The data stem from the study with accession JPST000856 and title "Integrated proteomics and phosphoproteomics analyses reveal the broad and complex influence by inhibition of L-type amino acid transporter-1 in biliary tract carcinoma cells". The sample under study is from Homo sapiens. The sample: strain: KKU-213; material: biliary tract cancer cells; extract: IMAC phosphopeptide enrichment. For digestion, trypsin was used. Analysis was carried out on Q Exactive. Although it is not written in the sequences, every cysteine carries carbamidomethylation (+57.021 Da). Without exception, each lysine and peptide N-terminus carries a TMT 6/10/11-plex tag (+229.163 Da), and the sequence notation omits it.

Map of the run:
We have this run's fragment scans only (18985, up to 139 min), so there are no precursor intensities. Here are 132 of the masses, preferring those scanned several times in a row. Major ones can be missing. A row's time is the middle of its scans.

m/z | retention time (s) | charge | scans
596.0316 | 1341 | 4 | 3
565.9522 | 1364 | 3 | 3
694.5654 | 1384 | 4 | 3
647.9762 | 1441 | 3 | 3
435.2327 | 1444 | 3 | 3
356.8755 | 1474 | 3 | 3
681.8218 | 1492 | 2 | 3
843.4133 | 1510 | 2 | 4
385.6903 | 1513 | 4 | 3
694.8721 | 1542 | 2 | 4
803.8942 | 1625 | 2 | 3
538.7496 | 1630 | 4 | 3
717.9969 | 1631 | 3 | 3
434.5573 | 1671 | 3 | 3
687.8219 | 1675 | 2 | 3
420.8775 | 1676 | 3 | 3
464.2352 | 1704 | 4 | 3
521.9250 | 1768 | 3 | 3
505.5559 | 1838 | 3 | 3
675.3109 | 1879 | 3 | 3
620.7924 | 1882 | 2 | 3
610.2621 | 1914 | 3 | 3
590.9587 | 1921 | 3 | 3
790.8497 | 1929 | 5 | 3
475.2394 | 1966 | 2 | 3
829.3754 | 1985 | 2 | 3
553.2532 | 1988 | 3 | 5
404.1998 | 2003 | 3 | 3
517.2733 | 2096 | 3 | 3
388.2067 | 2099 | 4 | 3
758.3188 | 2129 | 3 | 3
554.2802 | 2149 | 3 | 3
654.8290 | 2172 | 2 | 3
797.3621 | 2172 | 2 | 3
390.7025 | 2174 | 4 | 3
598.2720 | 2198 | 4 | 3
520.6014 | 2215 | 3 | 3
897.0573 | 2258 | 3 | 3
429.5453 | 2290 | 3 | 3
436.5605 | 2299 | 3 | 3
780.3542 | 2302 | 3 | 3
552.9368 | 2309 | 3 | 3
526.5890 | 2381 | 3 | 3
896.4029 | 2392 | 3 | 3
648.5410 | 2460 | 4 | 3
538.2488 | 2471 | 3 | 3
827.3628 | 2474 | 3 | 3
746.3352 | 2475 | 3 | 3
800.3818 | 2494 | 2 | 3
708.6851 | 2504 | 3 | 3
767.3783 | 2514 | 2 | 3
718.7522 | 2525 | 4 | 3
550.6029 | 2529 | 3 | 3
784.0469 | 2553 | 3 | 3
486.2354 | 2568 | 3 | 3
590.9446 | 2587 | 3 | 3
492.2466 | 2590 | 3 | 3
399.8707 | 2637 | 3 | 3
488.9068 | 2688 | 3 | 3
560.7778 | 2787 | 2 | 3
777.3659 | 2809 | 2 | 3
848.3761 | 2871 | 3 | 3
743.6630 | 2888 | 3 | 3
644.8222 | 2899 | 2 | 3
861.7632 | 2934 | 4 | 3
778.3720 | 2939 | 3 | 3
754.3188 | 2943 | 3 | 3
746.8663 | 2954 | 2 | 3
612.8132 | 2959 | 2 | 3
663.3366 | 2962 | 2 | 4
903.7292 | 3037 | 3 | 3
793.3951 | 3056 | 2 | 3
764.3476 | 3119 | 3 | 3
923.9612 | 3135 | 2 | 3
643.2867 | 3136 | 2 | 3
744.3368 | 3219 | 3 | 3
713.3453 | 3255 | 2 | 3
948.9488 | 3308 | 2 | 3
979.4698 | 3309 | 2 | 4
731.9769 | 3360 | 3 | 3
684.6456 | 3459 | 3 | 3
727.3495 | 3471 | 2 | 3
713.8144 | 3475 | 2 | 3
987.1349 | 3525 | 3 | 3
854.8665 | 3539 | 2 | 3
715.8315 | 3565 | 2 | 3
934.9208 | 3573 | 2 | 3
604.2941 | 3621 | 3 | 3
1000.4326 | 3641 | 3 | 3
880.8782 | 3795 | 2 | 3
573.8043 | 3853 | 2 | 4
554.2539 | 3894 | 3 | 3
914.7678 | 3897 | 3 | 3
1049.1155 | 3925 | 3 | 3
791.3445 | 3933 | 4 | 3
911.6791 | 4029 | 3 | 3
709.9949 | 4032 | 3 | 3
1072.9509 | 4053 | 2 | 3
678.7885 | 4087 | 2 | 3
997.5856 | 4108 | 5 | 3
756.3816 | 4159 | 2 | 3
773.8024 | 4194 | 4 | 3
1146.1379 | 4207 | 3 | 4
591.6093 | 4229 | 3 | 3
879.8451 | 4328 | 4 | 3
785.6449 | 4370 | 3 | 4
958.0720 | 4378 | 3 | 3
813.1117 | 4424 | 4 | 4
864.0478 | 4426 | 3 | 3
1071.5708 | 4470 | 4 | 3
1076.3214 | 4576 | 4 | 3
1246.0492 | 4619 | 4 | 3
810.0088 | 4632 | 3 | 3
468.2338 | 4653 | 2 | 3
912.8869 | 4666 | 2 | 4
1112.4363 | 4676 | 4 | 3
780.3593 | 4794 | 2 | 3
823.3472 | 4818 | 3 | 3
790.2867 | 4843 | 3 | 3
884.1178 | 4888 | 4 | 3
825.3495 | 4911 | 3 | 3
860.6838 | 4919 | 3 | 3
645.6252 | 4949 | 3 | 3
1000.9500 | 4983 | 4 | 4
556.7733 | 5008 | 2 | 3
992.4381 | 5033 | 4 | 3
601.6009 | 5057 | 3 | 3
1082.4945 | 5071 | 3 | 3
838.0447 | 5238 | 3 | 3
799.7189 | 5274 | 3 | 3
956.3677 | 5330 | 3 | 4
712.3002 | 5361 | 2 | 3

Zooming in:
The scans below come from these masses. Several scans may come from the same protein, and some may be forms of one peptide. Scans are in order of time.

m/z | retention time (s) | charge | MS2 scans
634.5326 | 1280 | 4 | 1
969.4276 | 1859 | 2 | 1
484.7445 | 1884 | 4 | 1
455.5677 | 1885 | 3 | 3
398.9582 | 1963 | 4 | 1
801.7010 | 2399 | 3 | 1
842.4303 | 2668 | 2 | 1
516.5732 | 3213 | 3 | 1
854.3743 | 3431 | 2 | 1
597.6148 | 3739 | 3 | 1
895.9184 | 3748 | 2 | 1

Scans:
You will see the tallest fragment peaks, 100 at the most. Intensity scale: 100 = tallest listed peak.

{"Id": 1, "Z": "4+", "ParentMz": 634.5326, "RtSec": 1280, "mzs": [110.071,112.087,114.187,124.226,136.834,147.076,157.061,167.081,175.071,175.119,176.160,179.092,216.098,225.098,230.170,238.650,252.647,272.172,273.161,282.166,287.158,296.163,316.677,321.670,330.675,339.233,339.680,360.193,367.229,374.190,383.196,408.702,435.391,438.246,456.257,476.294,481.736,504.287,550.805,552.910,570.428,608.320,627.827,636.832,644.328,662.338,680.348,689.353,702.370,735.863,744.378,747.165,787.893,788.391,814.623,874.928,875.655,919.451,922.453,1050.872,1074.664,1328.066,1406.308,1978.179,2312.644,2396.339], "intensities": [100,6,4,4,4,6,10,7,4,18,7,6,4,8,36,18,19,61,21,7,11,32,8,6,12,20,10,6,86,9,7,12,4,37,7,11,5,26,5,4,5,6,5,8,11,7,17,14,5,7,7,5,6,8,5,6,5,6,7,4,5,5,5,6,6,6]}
Peak assignments: immonium H = 110.071; immonium R-17 = 112.087; internal SS-28 = 147.076; internal SS-18 = 157.061; internal SS = 175.071; y_1 = 175.119; internal SQ = 216.098; internal HS = 225.098; cleaved tag = 230.170; b_2(2+) = 252.647; y_2 = 272.172; b_3-18(2+) = 287.158; b_3(2+) = 296.163; b_4-98(2+) = 330.675; a_1 = 339.233; b_1 = 367.229; b_5-98(2+) = 374.190; y_4-98 = 438.246; a_2 = 476.294; b_7-98(2+) = 481.736; b_2 = 504.287; y_6-98 = 662.338; y_13-98(2+) = 689.353
Possible sequences:
1. HHSS(ph)SSQSGSSIQRHSPS(ph)PR | 0.15
2. HHSSS(ph)SQSGSSIQRHSPS(ph)PR | 0.15
3. HHSSSS(ph)QSGSSIQRHSPS(ph)PR | 0.10
4. HHS(ph)SSSQSGSSIQRHSPS(ph)PR | 0.05
Protein: Zinc finger CCCH domain-containing protein 13 (ZC3H13, Q5T200), if the peptide is right

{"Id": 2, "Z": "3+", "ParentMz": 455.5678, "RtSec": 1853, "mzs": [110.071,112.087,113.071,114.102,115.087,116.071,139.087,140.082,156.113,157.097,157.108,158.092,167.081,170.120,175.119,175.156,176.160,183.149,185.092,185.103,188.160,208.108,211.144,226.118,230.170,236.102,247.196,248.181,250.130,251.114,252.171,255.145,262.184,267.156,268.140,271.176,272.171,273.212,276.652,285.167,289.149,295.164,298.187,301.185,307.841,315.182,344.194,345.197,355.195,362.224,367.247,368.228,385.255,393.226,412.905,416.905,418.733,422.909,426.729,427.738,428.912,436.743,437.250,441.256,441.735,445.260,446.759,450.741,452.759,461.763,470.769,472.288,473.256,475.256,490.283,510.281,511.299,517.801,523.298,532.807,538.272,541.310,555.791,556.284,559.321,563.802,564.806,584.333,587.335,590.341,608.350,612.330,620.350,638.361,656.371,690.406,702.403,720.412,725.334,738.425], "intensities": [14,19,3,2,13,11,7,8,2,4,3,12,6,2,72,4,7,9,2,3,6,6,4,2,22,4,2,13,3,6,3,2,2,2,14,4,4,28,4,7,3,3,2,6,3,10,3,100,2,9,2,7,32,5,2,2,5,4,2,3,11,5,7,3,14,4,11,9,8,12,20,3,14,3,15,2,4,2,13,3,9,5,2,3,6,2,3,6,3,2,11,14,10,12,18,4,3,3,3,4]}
Peak assignments: immonium R-17 = 112.087; y_1-18 = 157.108; y_1-17 = 158.092; y_1 = 175.119; cleaved tag = 230.170; y_2-17 = 271.176; b_3(2+) = 315.182; b_1 = 345.197; b_4-17(2+) = 355.195; y_3-18 = 367.247; y_3-17 = 368.228; y_3 = 385.255; prec-98(3+) = 422.909; b_6-98(2+) = 441.735; a_2 = 445.260; y_8-98(2+) = 461.763; y_4 = 472.288; b_2 = 473.256; y_5-98 = 541.310; b_3-17 = 612.330; y_6-98 = 638.361
Possible sequences:
1. DQRPS(ph)SPIR | 0.55
2. DQRPSS(ph)PIR | 0.40
Protein: Zinc finger CCCH domain-containing protein 13 (ZC3H13, Q5T200)

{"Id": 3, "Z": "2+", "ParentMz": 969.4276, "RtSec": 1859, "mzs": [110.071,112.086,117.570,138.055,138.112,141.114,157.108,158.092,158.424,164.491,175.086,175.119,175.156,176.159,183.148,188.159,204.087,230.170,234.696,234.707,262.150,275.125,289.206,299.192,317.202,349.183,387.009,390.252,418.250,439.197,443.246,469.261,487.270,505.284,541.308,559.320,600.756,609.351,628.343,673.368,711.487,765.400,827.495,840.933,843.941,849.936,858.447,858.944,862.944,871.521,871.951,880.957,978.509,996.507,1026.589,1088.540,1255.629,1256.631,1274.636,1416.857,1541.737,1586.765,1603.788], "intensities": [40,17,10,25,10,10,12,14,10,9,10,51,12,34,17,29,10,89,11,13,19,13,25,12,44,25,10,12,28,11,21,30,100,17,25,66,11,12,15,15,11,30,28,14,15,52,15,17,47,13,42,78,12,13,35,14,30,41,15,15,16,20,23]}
Peak assignments: immonium H = 110.071; immonium R-17 = 112.086; y_1-18 = 157.108; y_1-17 = 158.092; y_1 = 175.119; cleaved tag = 230.170; y_2 = 262.150; a_1 = 289.206; b_1 = 317.202; y_3 = 349.183; a_2 = 390.252; b_2 = 418.250; b_3-98 = 487.270; y_5-18 = 541.308; y_5 = 559.320; y_6-98 = 628.343; y_7-98 = 765.400; y_12-98 = 1255.629; y_12-98 M+1 = 1256.631
Possible sequences:
1. STS(ph)PAGQHHS(ph)PISSR | 0.98
Protein: Zinc finger CCCH domain-containing protein 13 (ZC3H13, Q5T200)

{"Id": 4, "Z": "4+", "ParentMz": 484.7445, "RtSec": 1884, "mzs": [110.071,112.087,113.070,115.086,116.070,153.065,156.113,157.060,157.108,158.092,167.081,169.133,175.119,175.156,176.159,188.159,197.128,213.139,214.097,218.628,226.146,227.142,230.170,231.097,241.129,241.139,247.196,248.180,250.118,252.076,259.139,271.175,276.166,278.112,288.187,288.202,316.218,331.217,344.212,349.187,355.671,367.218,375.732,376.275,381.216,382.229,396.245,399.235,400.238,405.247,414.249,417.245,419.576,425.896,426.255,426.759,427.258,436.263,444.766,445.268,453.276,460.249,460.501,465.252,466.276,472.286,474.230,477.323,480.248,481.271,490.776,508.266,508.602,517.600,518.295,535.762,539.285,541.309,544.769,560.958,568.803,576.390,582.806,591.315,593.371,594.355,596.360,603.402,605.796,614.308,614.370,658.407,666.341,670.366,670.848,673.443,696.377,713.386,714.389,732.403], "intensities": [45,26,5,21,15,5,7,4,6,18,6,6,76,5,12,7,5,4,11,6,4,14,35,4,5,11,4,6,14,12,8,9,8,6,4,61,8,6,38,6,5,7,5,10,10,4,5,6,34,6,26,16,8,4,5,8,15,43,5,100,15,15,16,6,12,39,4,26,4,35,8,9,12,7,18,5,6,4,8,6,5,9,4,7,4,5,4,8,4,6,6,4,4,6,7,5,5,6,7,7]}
Peak assignments: immonium H = 110.071; immonium R-17 = 112.087; y_1-18 = 157.108; y_1-17 = 158.092; y_1 = 175.119; cleaved tag = 230.170; b_2(2+) = 241.139; y_2-17 = 271.175; y_2 = 288.202; a_1 = 316.218; b_1 = 344.212; b_4-17(2+) = 367.218; b_4(2+) = 375.732; y_6(2+) = 381.216; y_3-18 = 399.235; y_3 = 417.245; a_2 = 453.276; prec-98(4+) = 460.249; prec-98(4+) M+1 = 460.501; internal SRTE = 474.230; b_2 = 481.271; y_4 = 518.295; b_7-98(2+) = 539.285; y_9-98(2+) = 544.769; b_8-98(2+) = 582.806; b_3 = 594.355
Possible sequences:
1. NHLREES(ph)SRTEIR | 0.90
2. NHLREESS(ph)RTEIR | 0.10
Protein: Zinc finger CCCH domain-containing protein 13 (ZC3H13, Q5T200)

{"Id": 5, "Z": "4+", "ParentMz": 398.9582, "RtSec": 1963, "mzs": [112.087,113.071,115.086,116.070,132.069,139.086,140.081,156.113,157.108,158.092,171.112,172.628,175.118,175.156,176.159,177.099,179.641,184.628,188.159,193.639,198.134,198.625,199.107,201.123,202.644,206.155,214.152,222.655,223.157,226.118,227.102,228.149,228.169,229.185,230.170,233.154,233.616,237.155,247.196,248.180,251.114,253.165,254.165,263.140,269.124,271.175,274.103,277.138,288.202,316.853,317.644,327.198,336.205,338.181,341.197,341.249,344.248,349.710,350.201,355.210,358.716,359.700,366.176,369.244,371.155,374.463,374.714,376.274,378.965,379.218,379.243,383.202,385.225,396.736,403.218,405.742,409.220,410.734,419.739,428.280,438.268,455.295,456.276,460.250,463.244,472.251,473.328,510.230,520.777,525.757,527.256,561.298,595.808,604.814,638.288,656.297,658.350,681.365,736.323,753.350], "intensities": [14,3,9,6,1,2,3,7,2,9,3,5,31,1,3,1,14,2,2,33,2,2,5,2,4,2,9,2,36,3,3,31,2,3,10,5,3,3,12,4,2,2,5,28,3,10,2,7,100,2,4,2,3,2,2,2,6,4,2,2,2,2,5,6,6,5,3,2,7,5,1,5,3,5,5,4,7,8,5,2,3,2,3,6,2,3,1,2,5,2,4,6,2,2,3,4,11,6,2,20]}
Peak assignments: immonium R-17 = 112.087; y_1-18 = 157.108; y_1-17 = 158.092; internal PT-28 = 171.112; y_1 = 175.118; b_1(2+) = 193.639; internal PT = 199.107; internal PE = 227.102; b_2-98(2+) = 228.149; cleaved tag = 230.170; y_2-17 = 271.175; internal TGD = 274.103; b_2(2+) = 277.138; y_2 = 288.202; b_4-98(2+) = 341.197; internal RPT = 355.210; internal PTGD = 371.155; prec-98(4+) = 374.463; prec-98(4+) M+1 = 374.714; internal PER = 383.202; b_2-98 = 455.295; y_4 = 460.250; y_8-18(2+) = 463.244; y_8(2+) = 472.251; y_9(2+) = 520.777; y_5 = 561.298; y_6 = 658.350
Possible sequences:
1. RS(ph)PERPTGDLR | 0.99
Protein: Zinc finger CCCH domain-containing protein 13 (ZC3H13, Q5T200)

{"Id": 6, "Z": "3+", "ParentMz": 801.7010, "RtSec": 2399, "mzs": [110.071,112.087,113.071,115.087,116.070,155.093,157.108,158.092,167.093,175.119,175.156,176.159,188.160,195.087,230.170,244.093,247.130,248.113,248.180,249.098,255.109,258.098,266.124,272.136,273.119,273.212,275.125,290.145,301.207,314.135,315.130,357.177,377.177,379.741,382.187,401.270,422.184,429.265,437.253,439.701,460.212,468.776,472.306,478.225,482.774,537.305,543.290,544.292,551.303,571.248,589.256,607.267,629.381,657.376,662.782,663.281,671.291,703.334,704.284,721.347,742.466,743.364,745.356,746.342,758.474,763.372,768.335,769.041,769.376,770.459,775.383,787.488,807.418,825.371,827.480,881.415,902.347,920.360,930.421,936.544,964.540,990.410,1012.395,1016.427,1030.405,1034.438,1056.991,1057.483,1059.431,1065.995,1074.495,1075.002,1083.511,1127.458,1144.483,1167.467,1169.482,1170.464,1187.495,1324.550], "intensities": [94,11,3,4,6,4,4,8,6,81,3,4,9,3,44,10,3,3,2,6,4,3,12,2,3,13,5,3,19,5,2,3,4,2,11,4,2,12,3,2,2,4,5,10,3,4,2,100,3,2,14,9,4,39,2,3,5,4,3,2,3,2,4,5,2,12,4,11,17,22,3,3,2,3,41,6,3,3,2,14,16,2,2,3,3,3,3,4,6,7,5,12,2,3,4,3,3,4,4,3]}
Peak assignments: immonium H = 110.071; immonium R-17 = 112.087; y_1-18 = 157.108; y_1-17 = 158.092; internal GH-28 = 167.093; y_1 = 175.119; internal GH = 195.087; cleaved tag = 230.170; internal QD = 244.093; internal HH-28 = 247.130; internal HQ = 266.124; y_2-18 = 272.136; y_2-17 = 273.119; a_1 = 273.212; internal HH = 275.125; y_2 = 290.145; b_1 = 301.207; internal QDI = 357.177; y_3 = 377.177; y_6(2+) = 382.187; a_2 = 401.270; b_2 = 429.265; y_7(2+) = 439.701; y_4-18 = 460.212; y_4 = 478.225; b_7(2+) = 482.774; b_3 = 544.292; b_8(2+) = 551.303; y_5-18 = 589.256; y_5 = 607.267; a_4 = 629.381; b_4 = 657.376; y_11-98(2+) = 671.291; a_5 = 742.466; y_6-18 = 745.356; y_6-17 = 746.342; y_6 = 763.372; y_13-98(2+) = 768.335; prec-98(3+) = 769.041; prec-98(3+) M+1 = 769.376; b_5 = 770.459; b_6 = 827.480; y_15-98(2+) = 881.415; a_7 = 936.544; b_7 = 964.540; y_8-17 = 990.410; b_16(2+) = 1057.483; b_17-98(2+) = 1065.995
Possible sequences:
1. AQDIIGHHQS(ph)EDRETSDR | 0.99
Protein: Zinc finger CCCH domain-containing protein 13 (ZC3H13, Q5T200)

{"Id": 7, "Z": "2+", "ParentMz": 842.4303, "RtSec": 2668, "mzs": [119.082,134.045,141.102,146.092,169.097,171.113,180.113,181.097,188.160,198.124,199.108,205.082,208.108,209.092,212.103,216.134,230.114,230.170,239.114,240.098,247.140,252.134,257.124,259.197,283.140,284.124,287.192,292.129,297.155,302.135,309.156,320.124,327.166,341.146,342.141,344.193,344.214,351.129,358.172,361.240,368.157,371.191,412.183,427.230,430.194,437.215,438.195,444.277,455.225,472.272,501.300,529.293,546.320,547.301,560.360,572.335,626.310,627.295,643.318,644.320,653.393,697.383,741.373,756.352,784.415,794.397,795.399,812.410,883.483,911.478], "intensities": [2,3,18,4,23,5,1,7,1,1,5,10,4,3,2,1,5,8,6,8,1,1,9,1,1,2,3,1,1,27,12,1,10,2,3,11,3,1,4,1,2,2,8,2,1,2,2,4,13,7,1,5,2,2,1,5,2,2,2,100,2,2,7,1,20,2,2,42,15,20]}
Peak assignments: none
Possible sequences: no confident match

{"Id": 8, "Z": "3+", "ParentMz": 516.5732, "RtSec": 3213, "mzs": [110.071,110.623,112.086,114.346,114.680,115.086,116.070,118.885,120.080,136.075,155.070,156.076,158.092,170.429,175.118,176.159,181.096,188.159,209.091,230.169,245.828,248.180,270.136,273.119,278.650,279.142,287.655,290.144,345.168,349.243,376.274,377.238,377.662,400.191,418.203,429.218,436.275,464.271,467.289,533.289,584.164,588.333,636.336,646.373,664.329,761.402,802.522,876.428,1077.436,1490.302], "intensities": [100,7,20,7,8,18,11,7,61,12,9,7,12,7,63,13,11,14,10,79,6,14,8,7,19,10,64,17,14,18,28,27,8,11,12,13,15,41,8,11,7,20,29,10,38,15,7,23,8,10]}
Peak assignments: immonium R-17 = 112.086; immonium F = 120.080; y_1-17 = 158.092; y_1 = 175.118; cleaved tag = 230.169; y_2-17 = 273.119; y_4-18(2+) = 278.650; y_4-17(2+) = 279.142; y_4(2+) = 287.655; y_2 = 290.144; y_5(2+) = 345.168; a_1 = 349.243; b_1 = 377.238; internal DQR = 400.191; y_3-17 = 429.218; a_2 = 436.275; b_2 = 464.271; b_4-98 = 646.373; b_5-98 = 761.402; b_6-98 = 876.428
Possible sequences:
1. FSLS(ph)DDQRDR | 0.98
Protein: Ankyrin repeat domain-containing protein 11 (ANKRD11, Q6UB99)

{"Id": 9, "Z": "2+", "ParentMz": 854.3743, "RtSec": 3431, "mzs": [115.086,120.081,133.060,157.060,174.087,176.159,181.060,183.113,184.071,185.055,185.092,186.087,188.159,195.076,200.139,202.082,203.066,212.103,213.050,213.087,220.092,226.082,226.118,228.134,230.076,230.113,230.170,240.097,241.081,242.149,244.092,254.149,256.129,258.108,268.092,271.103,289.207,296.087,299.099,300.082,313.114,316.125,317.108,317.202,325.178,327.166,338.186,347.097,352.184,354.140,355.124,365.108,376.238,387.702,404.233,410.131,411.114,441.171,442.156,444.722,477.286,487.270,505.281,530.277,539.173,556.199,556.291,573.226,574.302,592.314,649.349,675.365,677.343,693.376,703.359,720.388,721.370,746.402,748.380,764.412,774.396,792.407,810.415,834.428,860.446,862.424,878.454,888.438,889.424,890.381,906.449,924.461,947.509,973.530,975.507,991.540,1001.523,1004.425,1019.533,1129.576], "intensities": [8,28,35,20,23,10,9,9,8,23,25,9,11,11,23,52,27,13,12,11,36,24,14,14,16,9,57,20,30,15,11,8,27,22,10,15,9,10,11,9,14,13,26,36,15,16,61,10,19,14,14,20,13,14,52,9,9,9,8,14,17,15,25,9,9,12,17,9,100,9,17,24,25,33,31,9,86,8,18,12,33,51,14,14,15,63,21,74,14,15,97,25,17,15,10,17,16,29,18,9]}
Peak assignments: immonium F = 120.081; y_1 = 133.060; y_2-18 = 202.082; y_2-17 = 203.066; y_2 = 220.092; cleaved tag = 230.170; a_1 = 289.207; y_3-18 = 316.125; y_3-17 = 317.108; b_1 = 317.202; a_2 = 376.238; b_2 = 404.233; a_3 = 477.286; b_3-18 = 487.270; b_3 = 505.281; y_5-18 = 573.226; b_4-98 = 574.302; b_5-98 = 721.370; b_6-98 = 792.407; b_6 = 890.381; b_7-98 = 906.449; b_7 = 1004.425; b_8-98 = 1019.533
Possible sequences:
1. SSTS(ph)FANIQENSN | 0.98
Protein: Osteopetrosis-associated transmembrane protein 1 (OSTM1, Q86WC4)

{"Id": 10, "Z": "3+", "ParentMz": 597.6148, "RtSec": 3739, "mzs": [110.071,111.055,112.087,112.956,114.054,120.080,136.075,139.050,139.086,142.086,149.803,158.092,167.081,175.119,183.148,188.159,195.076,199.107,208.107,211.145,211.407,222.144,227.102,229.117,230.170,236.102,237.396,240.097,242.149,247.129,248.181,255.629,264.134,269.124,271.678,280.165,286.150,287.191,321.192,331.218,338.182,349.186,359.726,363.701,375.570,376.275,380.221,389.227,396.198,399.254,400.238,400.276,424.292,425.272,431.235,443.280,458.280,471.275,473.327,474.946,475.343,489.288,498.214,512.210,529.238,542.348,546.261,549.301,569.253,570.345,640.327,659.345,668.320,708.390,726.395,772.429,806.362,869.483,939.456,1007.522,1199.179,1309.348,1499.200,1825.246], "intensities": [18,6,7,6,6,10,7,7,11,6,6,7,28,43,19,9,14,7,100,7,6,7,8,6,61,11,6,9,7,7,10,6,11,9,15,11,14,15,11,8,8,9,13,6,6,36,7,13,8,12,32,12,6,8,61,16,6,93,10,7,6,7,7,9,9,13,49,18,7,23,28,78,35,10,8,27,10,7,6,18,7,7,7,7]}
Peak assignments: immonium R-17 = 112.087; y_1-17 = 158.092; y_1 = 175.119; cleaved tag = 230.170; y_2-17 = 286.150; b_1 = 331.218; b_2-98 = 400.238; y_3 = 431.235; b_3-98 = 471.275; b_2 = 498.214; y_4-17 = 529.238; y_4 = 546.261; b_3 = 569.253; b_4-98 = 570.345; a_4 = 640.327; y_5 = 659.345; b_4 = 668.320; y_6 = 772.429; y_7 = 869.483
Possible sequences:
1. TS(ph)AVSS(ph)PLLDQQR | 0.85
2. TS(ph)AVS(ph)SPLLDQQR | 0.15
Protein: Zinc finger CCCH domain-containing protein 13 (ZC3H13, Q5T200)

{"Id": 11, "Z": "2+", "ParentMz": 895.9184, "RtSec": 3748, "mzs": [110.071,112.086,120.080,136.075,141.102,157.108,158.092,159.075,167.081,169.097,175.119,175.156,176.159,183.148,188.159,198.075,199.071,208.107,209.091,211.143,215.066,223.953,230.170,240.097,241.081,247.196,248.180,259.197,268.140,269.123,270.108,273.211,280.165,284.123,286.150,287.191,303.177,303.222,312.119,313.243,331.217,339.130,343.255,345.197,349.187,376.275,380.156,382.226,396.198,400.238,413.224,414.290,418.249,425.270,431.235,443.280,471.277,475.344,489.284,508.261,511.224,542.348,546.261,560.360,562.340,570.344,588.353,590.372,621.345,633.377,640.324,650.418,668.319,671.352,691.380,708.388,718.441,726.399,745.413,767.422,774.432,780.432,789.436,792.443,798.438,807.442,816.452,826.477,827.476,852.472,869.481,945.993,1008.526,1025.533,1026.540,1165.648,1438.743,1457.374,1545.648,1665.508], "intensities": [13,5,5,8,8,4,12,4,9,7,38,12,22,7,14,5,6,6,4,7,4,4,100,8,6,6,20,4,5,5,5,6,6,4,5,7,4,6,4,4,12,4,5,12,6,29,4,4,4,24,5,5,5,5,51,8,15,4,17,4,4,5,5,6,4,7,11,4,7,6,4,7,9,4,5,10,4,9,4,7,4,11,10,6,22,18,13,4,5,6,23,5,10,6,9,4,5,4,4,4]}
Same neutral mass as scan 10, at another charge and at about the same time. Shared peaks include that scan's b_1, b_4, y_1, y_3, y_4 and y_7.
Peak assignments: immonium R-17 = 112.086; y_1-18 = 157.108; y_1-17 = 158.092; y_1 = 175.119; cleaved tag = 230.170; y_2-17 = 286.150; y_2 = 303.177; a_1 = 303.222; b_1 = 331.217; b_2-98 = 400.238; y_3-18 = 413.224; y_3 = 431.235; b_3-98 = 471.277; y_4 = 546.261; b_4-98 = 570.344; a_4 = 640.324; b_4 = 668.319; y_7 = 869.481; y_9-98 = 1025.533
Possible sequences:
1. TS(ph)AVSS(ph)PLLDQQR | 0.55
2. TSAVS(ph)S(ph)PLLDQQR | 0.35
3. TS(ph)AVS(ph)SPLLDQQR | 0.10
Protein: Zinc finger CCCH domain-containing protein 13 (ZC3H13, Q5T200)

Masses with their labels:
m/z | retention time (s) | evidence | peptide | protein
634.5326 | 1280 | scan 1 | HHSS(ph)SSQSGSSIQRHSPS(ph)PR (only a guess) | ZC3H13, if the peptide is right
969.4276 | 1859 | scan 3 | STS(ph)PAGQHHS(ph)PISSR | ZC3H13
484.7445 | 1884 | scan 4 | NHLREES(ph)SRTEIR (site uncertain) | ZC3H13
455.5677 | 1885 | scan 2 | DQRPS(ph)SPIR (site uncertain) | ZC3H13
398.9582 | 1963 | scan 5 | RS(ph)PERPTGDLR | ZC3H13
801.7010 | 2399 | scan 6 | AQDIIGHHQS(ph)EDRETSDR | ZC3H13
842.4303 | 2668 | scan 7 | no label | -
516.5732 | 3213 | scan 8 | FSLS(ph)DDQRDR | ANKRD11
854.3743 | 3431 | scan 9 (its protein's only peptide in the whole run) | SSTS(ph)FANIQENSN | OSTM1 (rests on one peptide)
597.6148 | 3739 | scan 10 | TS(ph)AVSS(ph)PLLDQQR (site uncertain) | ZC3H13
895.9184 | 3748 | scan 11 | TS(ph)AVSS(ph)PLLDQQR (site uncertain) | ZC3H13

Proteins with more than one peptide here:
- Scans 2, 3, 4, 5, 6, 10 and 11: 6 peptides of Zinc finger CCCH domain-containing protein 13 (ZC3H13, Q5T200). These scans cover residues 76-86, 237-249, 316-330, 532-544, 638-646 and 934-951 of its 1668 residues. Scan 1 may belong here too.